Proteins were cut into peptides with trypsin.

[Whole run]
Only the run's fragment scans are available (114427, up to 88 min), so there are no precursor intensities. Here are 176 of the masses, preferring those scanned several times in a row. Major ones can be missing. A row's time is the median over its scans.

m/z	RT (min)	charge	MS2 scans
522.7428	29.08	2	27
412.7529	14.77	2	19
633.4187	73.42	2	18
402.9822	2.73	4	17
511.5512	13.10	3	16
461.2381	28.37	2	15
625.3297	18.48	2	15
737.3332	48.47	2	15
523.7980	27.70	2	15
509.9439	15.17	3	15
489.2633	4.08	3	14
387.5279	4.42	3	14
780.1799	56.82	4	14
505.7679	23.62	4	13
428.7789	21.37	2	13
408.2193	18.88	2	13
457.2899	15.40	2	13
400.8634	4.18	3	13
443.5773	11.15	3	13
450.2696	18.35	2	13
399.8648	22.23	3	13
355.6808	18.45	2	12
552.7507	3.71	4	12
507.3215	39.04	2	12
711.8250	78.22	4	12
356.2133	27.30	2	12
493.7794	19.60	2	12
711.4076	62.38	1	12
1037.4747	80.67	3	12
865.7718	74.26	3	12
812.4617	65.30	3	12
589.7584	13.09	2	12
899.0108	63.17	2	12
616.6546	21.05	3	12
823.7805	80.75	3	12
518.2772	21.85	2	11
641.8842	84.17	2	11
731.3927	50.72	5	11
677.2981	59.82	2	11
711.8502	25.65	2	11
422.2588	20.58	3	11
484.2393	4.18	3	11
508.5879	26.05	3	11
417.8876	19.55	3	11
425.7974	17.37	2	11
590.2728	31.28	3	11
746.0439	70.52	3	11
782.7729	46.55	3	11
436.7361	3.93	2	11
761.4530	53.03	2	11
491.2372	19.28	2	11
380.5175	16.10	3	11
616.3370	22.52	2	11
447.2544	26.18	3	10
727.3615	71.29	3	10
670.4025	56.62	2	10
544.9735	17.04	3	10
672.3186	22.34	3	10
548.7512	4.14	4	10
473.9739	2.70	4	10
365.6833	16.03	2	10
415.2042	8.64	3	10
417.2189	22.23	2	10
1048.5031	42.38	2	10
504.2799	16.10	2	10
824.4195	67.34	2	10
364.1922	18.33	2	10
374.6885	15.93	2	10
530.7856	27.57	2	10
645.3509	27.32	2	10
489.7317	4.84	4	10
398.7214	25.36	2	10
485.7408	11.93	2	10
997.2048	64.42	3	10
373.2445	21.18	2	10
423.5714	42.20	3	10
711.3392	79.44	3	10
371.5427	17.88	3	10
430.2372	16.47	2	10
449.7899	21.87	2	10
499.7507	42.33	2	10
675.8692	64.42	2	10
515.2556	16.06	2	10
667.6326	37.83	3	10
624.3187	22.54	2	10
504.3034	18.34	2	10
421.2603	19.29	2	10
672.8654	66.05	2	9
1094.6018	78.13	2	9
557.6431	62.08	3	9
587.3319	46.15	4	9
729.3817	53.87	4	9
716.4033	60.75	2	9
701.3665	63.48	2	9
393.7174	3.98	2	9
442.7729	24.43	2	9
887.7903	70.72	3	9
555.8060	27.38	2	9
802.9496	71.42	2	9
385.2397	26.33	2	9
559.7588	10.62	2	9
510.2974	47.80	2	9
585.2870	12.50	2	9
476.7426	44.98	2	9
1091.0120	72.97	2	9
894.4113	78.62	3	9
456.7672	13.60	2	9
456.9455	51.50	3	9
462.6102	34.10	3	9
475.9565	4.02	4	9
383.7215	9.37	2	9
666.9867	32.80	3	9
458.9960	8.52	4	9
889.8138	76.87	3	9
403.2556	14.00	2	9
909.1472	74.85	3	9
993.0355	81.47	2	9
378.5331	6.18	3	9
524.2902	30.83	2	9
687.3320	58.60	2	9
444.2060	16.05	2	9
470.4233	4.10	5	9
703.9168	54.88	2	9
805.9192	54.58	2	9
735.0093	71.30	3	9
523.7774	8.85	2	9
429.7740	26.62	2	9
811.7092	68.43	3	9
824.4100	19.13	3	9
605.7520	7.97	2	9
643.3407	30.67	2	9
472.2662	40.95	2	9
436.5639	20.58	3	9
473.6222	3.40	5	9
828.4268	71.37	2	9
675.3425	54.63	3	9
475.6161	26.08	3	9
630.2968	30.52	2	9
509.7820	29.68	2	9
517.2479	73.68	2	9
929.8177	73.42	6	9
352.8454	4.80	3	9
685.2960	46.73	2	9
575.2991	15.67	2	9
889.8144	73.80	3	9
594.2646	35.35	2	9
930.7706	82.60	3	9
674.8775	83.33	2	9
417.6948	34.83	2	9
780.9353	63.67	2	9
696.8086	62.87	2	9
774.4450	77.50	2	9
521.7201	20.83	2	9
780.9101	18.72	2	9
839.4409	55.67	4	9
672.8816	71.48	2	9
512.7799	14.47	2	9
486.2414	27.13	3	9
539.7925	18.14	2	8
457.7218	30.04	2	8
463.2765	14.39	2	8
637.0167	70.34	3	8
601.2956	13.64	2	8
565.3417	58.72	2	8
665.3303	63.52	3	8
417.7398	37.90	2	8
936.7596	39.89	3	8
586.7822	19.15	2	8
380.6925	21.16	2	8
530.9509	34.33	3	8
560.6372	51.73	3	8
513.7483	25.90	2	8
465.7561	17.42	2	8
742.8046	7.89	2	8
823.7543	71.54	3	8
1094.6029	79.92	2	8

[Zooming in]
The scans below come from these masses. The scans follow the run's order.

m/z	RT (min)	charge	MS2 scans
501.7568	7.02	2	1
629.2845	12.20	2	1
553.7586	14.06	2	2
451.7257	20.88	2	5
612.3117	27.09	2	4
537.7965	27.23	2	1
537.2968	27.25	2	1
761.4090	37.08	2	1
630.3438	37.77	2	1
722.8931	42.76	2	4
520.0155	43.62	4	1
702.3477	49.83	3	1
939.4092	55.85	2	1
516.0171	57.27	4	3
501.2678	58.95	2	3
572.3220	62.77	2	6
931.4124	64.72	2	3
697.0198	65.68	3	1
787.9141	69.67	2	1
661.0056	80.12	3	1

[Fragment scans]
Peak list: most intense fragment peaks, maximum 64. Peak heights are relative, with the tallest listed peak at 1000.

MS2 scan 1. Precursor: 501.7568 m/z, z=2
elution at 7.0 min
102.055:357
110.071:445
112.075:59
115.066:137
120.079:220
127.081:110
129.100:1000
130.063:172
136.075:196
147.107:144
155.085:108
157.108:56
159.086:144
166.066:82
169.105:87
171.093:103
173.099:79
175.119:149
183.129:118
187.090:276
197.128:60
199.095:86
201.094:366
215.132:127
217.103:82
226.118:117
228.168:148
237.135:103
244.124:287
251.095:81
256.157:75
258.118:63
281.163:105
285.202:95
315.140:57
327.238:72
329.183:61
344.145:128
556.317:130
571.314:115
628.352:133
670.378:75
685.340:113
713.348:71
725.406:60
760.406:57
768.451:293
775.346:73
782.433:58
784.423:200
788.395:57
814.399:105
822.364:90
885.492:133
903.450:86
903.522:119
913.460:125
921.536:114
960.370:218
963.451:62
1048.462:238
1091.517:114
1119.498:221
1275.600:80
Ion assignments: imm. E = 102.055, b8 = 784.423, b2 = 228.168, b9 = 913.460, b5 = 571.314, y9 = 903.450, b6 = 670.378, y8 = 775.346, b3 = 327.238
Hits:
* VKVDEVGGEA: 0.90

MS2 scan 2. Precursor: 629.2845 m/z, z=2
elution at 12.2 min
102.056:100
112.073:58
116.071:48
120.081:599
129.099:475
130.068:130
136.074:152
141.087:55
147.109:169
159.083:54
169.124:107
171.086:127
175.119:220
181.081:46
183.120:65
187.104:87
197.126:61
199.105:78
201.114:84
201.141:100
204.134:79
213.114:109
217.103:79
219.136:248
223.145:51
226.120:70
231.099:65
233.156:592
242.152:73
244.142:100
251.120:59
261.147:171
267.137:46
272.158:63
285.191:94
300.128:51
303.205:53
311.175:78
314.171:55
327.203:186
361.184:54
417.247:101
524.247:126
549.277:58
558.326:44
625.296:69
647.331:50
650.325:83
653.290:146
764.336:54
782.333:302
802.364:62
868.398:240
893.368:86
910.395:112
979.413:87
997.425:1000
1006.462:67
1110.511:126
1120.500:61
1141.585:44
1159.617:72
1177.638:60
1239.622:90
Ion assignments: y8 = 997.425, imm. F = 120.081, y6 = 782.333, y1 = 175.119, imm. Y = 136.074, y5 = 653.290, y9 = 1110.511, y4 = 524.247, y7 = 910.395, imm. E = 102.056, y8-H2O = 979.413, y7-NH3 = 893.368, y3 = 361.184
Hits:
* FLSQEEYADR: 0.90

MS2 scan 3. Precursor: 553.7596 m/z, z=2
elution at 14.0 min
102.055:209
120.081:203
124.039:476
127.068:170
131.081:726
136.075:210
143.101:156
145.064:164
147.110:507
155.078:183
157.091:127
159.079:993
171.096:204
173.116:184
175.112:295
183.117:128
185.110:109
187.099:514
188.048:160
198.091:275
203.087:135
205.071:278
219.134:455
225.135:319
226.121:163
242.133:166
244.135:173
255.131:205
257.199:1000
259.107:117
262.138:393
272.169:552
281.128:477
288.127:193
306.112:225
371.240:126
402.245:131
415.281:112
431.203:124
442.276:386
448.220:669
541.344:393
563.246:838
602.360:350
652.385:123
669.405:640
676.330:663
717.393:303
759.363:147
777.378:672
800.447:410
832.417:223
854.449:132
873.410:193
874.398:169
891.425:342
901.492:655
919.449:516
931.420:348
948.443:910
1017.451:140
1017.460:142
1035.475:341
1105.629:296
Ion assignments: y8 = 948.443, y4 = 563.246, a2 = 131.081, y6 = 777.378, y3 = 448.220, y5 = 676.330, y2 = 262.138, y8-NH3 = 931.420, y7 = 891.425, y9 = 1035.475, y7-H2O = 873.410, y7-NH3 = 874.398, y6-H2O = 759.363, y9-H2O = 1017.460
Hits:
* ASGNTLDWDK: 0.99

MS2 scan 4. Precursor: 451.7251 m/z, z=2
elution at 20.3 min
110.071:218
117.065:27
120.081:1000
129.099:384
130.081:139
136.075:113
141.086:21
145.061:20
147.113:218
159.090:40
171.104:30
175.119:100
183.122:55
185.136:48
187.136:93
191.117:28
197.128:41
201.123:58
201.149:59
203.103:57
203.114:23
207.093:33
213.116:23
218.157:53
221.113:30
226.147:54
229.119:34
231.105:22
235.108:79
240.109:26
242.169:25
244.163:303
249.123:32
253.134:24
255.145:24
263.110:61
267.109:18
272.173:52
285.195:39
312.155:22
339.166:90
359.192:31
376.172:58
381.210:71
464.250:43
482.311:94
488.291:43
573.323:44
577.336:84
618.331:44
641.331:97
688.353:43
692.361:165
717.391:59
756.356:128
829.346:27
Ion assignments: nothing assigned
Hits: no peptide assigned

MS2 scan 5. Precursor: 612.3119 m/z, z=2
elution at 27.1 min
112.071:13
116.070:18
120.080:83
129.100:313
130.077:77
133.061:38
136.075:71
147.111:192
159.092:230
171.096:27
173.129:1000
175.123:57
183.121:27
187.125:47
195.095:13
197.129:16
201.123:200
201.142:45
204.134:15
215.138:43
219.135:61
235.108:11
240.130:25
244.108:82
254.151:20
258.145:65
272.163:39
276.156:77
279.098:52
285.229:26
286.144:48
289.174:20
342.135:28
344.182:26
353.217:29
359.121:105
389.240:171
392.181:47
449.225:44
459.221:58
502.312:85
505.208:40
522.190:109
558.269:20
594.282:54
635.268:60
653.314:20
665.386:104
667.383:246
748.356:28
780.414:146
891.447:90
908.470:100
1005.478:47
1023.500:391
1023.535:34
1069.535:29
Ion assignments: a2 = 173.129, y8 = 1023.500, b2 = 201.123, y1 = 147.111, y3 = 389.240, y6 = 780.414, int. DQD = 359.121, y5 = 665.386, y7 = 908.470, y7-NH3 = 891.447, y2 = 276.156, imm. Y = 136.075, y2-H2O = 258.145, int. DY = 279.098, int. DYI = 392.181
Hits:
* SLDQDYILEK: 0.99

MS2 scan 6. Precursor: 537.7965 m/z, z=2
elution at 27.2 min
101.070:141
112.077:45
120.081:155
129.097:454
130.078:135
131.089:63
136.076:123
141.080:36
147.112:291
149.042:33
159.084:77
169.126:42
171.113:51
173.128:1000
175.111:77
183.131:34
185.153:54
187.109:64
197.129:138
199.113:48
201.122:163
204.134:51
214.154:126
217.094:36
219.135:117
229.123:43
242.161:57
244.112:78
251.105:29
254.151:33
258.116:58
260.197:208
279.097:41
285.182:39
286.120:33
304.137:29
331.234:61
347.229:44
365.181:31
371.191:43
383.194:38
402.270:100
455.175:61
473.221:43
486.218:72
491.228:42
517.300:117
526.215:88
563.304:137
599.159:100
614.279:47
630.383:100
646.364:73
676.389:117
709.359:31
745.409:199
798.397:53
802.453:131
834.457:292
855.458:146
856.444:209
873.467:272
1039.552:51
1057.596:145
Ion assignments: a2 = 173.128, y1 = 147.112, y8 = 873.467, y8-NH3 = 856.444, y2 = 260.197, y7 = 745.409, b2 = 201.122, y8-H2O = 855.458, imm. Q = 101.070, y5 = 517.300, y6 = 630.383, y4 = 402.270, y3 = 331.234, int. LDAA = 371.191
Hits:
* SIQDLDAAIK via the M+1 peak: 0.99

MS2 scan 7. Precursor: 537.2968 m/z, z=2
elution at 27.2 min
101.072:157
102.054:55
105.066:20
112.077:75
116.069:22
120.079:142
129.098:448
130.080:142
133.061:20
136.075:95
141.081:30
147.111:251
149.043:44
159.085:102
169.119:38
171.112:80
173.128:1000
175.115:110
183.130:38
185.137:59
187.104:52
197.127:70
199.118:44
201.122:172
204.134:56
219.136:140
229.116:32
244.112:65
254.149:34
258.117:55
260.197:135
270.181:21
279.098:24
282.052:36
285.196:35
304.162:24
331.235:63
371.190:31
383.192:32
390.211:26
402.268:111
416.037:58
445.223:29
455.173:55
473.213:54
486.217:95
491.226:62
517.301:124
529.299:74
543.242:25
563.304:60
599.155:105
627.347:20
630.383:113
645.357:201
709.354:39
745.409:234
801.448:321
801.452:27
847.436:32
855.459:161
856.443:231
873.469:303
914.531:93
Ion assignments: a2 = 173.128, y8 = 873.469, y1 = 147.111, y7 = 745.409, y8-NH3 = 856.443, b2 = 201.122, y8-H2O = 855.459, imm. Q = 101.072, y2 = 260.197, y5 = 517.301, y6 = 630.383, y4 = 402.268, y3 = 331.235, int. DL = 229.116, int. LDAA = 371.190
Hits:
* SIQDLDAAIK: 0.99

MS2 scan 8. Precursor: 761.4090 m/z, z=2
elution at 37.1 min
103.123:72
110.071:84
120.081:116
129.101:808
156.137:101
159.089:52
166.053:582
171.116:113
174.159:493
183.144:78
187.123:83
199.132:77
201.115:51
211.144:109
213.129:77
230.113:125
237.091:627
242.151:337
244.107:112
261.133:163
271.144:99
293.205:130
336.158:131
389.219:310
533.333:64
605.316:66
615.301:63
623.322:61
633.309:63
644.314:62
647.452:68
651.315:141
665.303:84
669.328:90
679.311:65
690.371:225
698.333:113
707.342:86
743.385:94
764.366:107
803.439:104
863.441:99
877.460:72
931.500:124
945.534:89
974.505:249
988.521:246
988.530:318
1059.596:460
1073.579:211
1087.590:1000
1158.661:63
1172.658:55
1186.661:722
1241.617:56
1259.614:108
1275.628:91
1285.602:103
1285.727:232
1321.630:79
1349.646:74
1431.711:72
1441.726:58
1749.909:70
Ion assignments: b12 = 1087.590, b13 = 1186.661, y2 = 237.091, y1 = 166.053, a12 = 1059.596, b11 = 988.521, b14 = 1285.727, y3 = 336.158, b10 = 931.500, b2 = 211.144, b8 = 803.439, imm. H = 110.071, a13 = 1158.661
Hits:
* LPLVGGHEGAGVVVAM(+15.99): 0.99

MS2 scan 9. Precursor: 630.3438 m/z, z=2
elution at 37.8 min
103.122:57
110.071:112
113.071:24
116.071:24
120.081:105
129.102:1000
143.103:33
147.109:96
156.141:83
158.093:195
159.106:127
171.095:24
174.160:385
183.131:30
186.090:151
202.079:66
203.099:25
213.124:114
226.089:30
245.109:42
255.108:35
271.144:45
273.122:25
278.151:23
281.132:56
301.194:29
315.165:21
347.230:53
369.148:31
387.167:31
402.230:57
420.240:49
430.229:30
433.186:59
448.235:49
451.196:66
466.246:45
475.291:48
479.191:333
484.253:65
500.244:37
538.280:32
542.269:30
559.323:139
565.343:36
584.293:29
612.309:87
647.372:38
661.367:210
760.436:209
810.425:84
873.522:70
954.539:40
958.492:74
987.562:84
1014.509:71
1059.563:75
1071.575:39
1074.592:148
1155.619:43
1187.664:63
Ion assignments: y1-H2O = 129.102, y5 = 661.367, y6 = 760.436, a2 = 158.093, b2 = 186.090, y9 = 1074.592, y8 = 987.562, y7 = 873.522, y3 = 347.230, y4 = 475.291, b5 = 500.244, b3-H2O = 255.108, b4 = 387.167, b4-H2O = 369.148, b3 = 273.122, int. SNI = 315.165
Hits:
* NASNIVWQSLK: 0.99

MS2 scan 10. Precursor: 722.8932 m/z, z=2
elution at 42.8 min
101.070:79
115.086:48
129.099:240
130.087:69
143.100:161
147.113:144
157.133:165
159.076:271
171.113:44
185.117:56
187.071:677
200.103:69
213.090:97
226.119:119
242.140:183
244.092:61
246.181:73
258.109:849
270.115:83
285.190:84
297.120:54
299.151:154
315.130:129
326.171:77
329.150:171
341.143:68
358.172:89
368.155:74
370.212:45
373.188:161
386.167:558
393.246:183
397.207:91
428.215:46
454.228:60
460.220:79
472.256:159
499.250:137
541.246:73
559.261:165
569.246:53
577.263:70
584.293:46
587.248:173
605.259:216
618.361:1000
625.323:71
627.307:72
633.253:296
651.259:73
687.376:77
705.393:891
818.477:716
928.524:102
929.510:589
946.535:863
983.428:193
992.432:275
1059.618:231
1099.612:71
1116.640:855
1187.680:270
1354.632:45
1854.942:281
Ion assignments: y5 = 618.361, y6 = 705.393, y8 = 946.535, y10 = 1116.640, b3 = 258.109, y7 = 818.477, b2 = 187.071, y8-NH3 = 929.510, b5 = 386.167, a2 = 159.076, y11 = 1187.680, y9 = 1059.618, y3 = 393.246, int. PQF = 373.188, int. PQFV = 472.256, y1 = 147.113, b6 = 499.250, int. PQ = 226.119, y8-H2O = 928.524, a5 = 358.172, imm. Q = 101.070, int. SPQF = 460.220, y6-H2O = 687.376, b5-H2O = 368.155, y2 = 246.181, b7 = 627.307, y10-NH3 = 1099.612, y1-NH3 = 130.087, int. AAG = 200.103, int. AGIQ = 370.212, int. GI = 171.113
Hits:
* DAAAGIQLSPQFVK: 0.99

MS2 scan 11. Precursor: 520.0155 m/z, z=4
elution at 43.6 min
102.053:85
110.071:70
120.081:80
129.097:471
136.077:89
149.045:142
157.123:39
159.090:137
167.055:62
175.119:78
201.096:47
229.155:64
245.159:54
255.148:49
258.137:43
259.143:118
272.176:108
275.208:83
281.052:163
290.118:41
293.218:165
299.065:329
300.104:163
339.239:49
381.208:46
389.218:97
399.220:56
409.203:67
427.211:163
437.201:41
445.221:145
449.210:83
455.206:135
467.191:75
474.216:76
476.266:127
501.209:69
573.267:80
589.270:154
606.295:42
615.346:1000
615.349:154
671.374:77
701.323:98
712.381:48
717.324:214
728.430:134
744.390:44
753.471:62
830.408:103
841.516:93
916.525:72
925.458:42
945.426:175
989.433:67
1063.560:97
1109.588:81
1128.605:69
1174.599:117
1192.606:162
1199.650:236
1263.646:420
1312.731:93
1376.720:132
Ion assignments: y10 = 1263.646, y10-CH4SO = 1199.650, y9 = 1192.606, imm. W = 159.090, y11 = 1376.720, y9-H2O = 1174.599, a2 = 272.176, b6 = 701.323, y8 = 1063.560, y11-CH4SO = 1312.731, imm. Y = 136.077, y2 = 275.208, b5 = 573.267, y7 = 916.525, imm. H = 110.071, y9-CH4SO = 1128.605, y6 = 753.471, y12-NH3++ = 744.390
Hits:
* WLSGEQLAEM(+15.99)YHELVKK: 0.99

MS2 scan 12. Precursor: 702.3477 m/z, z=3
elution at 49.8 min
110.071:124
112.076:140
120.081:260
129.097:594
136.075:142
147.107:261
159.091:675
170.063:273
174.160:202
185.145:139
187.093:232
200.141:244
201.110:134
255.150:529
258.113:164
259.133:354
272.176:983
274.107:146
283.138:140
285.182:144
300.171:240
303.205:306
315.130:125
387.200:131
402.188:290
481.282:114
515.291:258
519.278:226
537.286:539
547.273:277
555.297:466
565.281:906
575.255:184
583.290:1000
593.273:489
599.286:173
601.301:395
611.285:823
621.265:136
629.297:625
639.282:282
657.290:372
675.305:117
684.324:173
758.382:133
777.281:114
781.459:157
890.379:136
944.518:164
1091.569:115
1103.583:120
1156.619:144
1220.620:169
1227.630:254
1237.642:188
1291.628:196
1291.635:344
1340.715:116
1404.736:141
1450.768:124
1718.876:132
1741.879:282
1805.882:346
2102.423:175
Against scan 11, the neutral mass is about 27.99 Da heavier. Moved by the same mass: that scan's y2 to 303.205, y6 to 781.459, y7 to 944.518, y8 to 1091.569, y9 to 1220.620.
Ion assignments: a2 = 272.176, imm. W = 159.091, y8-H2O++ = 537.286, y15 = 1805.882, y10 = 1291.635, y2 = 303.205, y15-CH4SO = 1741.879, b2 = 300.171, y9 = 1220.620, y7 = 944.518, y6 = 781.459, int. SGE = 274.107, imm. Y = 136.075, y11 = 1404.736, y12-NH3++ = 758.382, y14 = 1718.876, b3 = 387.200, int. GEQ = 315.130, imm. H = 110.071, y8 = 1091.569
Hits:
* WLSGEQLAEM(+15.99)YHELVK(+27.99)K: 0.90

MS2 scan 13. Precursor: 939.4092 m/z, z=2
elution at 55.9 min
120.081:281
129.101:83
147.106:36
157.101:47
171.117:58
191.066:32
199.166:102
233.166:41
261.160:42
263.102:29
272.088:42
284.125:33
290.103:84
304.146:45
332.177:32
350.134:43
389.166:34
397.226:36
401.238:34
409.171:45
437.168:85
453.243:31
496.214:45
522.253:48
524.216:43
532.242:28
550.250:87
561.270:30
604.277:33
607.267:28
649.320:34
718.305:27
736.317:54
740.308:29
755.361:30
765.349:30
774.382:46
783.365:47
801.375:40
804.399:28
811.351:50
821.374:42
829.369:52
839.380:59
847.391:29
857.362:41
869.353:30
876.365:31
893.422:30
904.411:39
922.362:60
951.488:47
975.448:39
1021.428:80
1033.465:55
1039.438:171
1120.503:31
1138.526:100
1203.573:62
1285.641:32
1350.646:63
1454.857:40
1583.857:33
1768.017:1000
Ion assignments: imm. F = 120.081, b10 = 1039.438, int. SSDF = 437.168, a2 = 129.101, b10-H2O = 1021.428, b9-H2O = 922.362, y8 = 839.380, y3 = 304.146, b5 = 524.216, int. SDF = 350.134, y8-H2O = 821.374, int. VSSD = 389.166, y2 = 191.066, b11-H2O = 1120.503, b6-CH4SO = 561.270, y7 = 740.308
Hits:
* GVM(+15.99)GYTEDAVVSSDFLGD: 0.85
* anything else: 0.15

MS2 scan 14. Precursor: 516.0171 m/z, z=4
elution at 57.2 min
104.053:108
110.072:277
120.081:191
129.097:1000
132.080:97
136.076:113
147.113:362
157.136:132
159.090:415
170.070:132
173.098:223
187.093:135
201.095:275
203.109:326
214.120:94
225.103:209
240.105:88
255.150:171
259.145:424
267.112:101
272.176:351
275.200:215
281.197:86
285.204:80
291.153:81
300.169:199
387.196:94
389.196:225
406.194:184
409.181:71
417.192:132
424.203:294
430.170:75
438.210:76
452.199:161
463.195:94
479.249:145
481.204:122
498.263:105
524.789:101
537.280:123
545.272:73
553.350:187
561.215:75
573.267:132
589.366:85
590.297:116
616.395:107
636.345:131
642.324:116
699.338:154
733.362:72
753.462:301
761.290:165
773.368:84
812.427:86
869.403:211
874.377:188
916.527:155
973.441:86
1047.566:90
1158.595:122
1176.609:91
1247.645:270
Relative to scan 11, this peptide measures about 15.99 Da lighter. The peaks in common include that scan's b5, y6 and y7. Moved by the same mass: scan 11's y8 to 1047.566, y9 to 1176.609, y10 to 1247.645.
Ion assignments: imm. W = 159.090, y1 = 147.113, a2 = 272.176, y6 = 753.462, imm. H = 110.072, y10 = 1247.645, b2 = 300.169, y7 = 916.527, b5 = 573.267, y9-H2O = 1158.595, imm. Y = 136.076, imm. M = 104.053, y9 = 1176.609, y8 = 1047.566, int. EMYH = 561.215, int. YHE = 430.170, a5 = 545.272
Hits:
* WLSGEQLAEMYHELVKK: 0.99

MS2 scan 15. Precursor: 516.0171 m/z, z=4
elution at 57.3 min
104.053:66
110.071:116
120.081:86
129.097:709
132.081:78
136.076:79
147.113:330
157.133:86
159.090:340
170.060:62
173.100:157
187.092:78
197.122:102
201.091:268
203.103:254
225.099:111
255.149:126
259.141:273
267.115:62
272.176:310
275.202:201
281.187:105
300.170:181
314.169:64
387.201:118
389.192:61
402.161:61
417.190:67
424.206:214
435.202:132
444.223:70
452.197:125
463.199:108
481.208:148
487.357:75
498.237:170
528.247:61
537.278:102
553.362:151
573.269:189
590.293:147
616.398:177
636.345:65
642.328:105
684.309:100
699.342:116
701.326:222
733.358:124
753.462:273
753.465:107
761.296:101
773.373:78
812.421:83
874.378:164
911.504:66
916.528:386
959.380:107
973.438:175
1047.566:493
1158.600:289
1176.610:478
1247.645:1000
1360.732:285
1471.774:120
The same precursor as scan 14 and at about the same time. The peaks in common include that scan's b2, b5, y1, y6, y7, y8, y9 and y10.
Ion assignments: y10 = 1247.645, y8 = 1047.566, y9 = 1176.610, y7 = 916.528, imm. W = 159.090, y1 = 147.113, a2 = 272.176, y9-H2O = 1158.600, y11 = 1360.732, y6 = 753.462, b6 = 701.326, b5 = 573.269, b2 = 300.170, y5 = 616.398, y12-NH3 = 1471.774, b3 = 387.201, imm. H = 110.071, b6-NH3 = 684.309, imm. Y = 136.076, y4 = 487.357, b4 = 444.223, imm. M = 104.053, int. LAE = 314.169, int. SGEQ = 402.161
Hits:
* WLSGEQLAEMYHELVKK: 0.99

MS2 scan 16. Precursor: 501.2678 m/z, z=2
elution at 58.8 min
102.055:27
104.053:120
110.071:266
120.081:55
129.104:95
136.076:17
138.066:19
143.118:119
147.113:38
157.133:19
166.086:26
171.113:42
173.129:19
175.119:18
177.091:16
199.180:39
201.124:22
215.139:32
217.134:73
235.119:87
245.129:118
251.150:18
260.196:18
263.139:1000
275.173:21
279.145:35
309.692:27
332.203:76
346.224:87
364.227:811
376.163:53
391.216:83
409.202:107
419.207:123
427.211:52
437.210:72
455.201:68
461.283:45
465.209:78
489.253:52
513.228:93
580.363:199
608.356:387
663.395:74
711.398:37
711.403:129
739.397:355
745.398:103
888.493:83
Ion assignments: y2 = 263.139, b5 = 608.356, b6 = 739.397, imm. H = 110.071, a5 = 580.363, a6 = 711.403, imm. M = 104.053, y2-H2O = 245.129, int. HPFM = 513.228, int. HP = 235.119, b3-H2O = 346.224, imm. F = 120.081, b4 = 461.283, a2 = 199.180, y1 = 166.086, int. IH = 251.150
Hits:
* LIHPFMPF: 0.98

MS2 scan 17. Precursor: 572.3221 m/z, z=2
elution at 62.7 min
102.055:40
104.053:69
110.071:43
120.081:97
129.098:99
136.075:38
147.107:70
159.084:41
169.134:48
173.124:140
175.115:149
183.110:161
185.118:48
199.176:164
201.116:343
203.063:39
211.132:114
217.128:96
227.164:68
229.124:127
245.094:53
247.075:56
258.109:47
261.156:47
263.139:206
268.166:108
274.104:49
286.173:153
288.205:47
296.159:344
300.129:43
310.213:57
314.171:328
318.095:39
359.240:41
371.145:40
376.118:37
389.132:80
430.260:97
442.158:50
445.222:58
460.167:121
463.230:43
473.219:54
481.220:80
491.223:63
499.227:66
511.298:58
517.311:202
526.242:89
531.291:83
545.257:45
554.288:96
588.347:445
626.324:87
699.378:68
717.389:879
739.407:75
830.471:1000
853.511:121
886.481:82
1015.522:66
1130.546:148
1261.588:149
Ion assignments: y8 = 830.471, y7 = 717.389, y6 = 588.347, b3-H2O = 296.159, b3 = 314.171, y5 = 517.311, a3 = 286.173, y7-H2O = 699.378, y2 = 288.205, y3 = 359.240, imm. E = 102.055
Hits:
* (+42.01)-ASIIEASAALR: 0.99

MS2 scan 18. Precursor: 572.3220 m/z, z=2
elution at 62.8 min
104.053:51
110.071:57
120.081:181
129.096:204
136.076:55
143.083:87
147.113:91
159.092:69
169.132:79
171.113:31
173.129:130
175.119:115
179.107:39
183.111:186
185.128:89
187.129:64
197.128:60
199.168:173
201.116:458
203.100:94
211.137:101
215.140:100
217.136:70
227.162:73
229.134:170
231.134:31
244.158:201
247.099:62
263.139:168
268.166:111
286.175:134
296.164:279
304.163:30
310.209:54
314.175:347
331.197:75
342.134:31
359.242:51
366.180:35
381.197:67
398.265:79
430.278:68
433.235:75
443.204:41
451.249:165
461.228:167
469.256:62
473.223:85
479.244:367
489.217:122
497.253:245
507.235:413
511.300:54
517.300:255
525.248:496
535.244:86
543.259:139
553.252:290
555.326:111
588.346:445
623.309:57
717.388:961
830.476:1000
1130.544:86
Same precursor as scan 17 and at about the same time. The peaks in common include scan 17's b3, y3, y5, y6, y7 and y8.
Ion assignments: y8 = 830.476, y7 = 717.388, y6 = 588.346, b3 = 314.175, b3-H2O = 296.164, y5 = 517.300, a3 = 286.175, y1 = 175.119, y4 = 430.278, y3 = 359.242
Hits:
* (+42.01)-ASIIEASAALR: 0.99

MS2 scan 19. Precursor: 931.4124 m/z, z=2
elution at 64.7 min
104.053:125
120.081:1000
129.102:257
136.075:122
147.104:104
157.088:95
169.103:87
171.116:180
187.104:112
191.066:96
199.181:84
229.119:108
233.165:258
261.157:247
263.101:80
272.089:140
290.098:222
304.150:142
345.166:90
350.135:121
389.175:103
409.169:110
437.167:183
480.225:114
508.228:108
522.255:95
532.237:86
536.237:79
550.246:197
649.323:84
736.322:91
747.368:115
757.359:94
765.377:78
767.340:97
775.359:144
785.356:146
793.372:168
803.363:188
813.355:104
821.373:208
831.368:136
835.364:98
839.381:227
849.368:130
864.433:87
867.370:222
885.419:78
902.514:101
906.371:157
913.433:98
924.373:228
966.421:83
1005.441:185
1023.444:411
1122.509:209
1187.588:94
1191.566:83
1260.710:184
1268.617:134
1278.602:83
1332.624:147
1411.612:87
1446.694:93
Compared with scan 13, the neutral mass is about 15.99 Da lighter. Shared peaks include scan 13's y2, y3 and y8. Moved by the same mass: scan 13's b5 to 508.228, b10 to 1023.444.
Ion assignments: imm. F = 120.081, b10 = 1023.444, a2 = 129.102, b9 = 924.373, y8 = 839.381, int. SSD = 290.098, b11 = 1122.509, y8-H2O = 821.373, b10-H2O = 1005.441, int. SSDF = 437.167, b9-H2O = 906.371, y3 = 304.150, int. SSD-H2O = 272.089, imm. M = 104.053, imm. Y = 136.075, int. SDF = 350.135, a5 = 480.225, b5 = 508.228, y2 = 191.066, b14 = 1411.612
Hits:
* GVMGYTEDAVVSSDFLGD: 0.90

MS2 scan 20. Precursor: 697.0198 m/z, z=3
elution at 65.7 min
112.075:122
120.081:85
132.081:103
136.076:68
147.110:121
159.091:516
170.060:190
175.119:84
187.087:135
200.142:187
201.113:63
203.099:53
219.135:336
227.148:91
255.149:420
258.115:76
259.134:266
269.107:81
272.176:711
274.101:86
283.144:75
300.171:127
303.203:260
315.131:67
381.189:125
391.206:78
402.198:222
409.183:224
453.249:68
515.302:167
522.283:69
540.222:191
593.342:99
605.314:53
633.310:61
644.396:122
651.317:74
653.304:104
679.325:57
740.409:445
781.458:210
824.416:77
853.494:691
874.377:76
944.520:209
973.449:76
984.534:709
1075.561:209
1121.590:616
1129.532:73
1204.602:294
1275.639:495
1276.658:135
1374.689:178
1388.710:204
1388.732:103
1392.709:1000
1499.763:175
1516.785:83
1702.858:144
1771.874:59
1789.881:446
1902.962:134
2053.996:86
Compared with scan 12, the neutral mass is about 15.98 Da lighter. The peaks in common include that scan's b2, y2, y6 and y7. Shifted by that mass: scan 12's y8 to 1075.561, y10 to 1275.639, y11 to 1388.732, y14 to 1702.858, y15 to 1789.881.
Ion assignments: a2 = 272.176, imm. W = 159.091, y10 = 1275.639, y15 = 1789.881, y9 = 1204.602, y2 = 303.203, y6 = 781.458, y7 = 944.520, y8 = 1075.561, y12-NH3 = 1499.763, y14 = 1702.858, y16 = 1902.962, b2 = 300.171, y5 = 644.396, y11 = 1388.732, int. SGE = 274.101, y12 = 1516.785, imm. Y = 136.076, int. GEQ = 315.131, y15-H2O = 1771.874
Hits:
* WLSGEQLAEMYHELVK(+27.99)K: 0.90

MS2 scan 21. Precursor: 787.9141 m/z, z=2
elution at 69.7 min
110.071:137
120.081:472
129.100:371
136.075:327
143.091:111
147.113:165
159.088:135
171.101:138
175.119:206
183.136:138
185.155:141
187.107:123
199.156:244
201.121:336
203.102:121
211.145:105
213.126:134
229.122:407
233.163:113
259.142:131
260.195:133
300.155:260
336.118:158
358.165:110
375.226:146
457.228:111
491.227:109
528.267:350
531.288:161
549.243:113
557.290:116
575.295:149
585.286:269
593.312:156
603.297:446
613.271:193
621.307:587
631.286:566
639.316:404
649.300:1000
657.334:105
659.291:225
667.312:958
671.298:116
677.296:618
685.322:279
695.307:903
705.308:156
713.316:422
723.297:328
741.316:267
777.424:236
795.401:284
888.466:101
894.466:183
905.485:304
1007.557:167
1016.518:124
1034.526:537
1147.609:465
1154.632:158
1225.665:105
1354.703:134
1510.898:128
Ion assignments: y8 = 1034.526, imm. F = 120.081, y9 = 1147.609, a2 = 201.121, y7 = 905.485, b3 = 300.155, y6 = 777.424, y1 = 175.119, y4 = 531.288, y8-H2O = 1016.518
Hits:
* DLAQLEQFVELNR: 0.99

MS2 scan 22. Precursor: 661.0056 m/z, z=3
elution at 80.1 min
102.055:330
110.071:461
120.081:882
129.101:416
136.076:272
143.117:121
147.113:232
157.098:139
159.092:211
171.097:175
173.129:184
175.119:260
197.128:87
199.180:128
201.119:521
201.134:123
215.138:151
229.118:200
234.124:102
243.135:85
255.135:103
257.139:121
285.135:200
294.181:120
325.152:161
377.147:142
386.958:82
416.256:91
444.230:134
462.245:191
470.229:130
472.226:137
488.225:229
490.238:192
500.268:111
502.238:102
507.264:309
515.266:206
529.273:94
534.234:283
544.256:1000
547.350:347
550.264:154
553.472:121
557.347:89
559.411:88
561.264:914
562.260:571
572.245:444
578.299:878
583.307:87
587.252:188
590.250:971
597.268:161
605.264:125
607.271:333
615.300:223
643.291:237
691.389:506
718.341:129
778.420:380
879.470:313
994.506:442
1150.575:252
Ion assignments: imm. F = 120.081, y5 = 578.299, y6 = 691.389, y9 = 994.506, y7 = 778.420, a1 = 102.055, y8 = 879.470, y4 = 507.264, y1 = 175.119, y11 = 1150.575, b2 = 229.118, b4 = 490.238, b5-H2O = 587.252, b3-H2O = 325.152, int. NFD = 377.147, b4-H2O = 472.226, b6 = 718.341, b5 = 605.264
Hits:
* EVNFDLIGVDTSIANAFR: 0.99

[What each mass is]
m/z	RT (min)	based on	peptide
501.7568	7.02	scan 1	VKVDEVGGEA
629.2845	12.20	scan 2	FLSQEEYADR
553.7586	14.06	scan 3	ASGNTLDWDK
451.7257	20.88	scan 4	unlabelled
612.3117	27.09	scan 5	SLDQDYILEK
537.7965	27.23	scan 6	SIQDLDAAIK via the M+1 peak
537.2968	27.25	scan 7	SIQDLDAAIK
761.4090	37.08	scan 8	LPLVGGHEGAGVVVAM(+15.99)
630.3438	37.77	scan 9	NASNIVWQSLK
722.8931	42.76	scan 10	DAAAGIQLSPQFVK
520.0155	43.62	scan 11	WLSGEQLAEM(+15.99)YHELVKK
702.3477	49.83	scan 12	WLSGEQLAEM(+15.99)YHELVK(+27.99)K
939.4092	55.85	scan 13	GVM(+15.99)GYTEDAVVSSDFLGD
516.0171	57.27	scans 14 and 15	WLSGEQLAEMYHELVKK
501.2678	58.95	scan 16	LIHPFMPF
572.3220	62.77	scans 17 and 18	(+42.01)-ASIIEASAALR
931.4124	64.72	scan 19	GVMGYTEDAVVSSDFLGD
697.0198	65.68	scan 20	WLSGEQLAEMYHELVK(+27.99)K
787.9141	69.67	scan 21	DLAQLEQFVELNR
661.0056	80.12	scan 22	EVNFDLIGVDTSIANAFR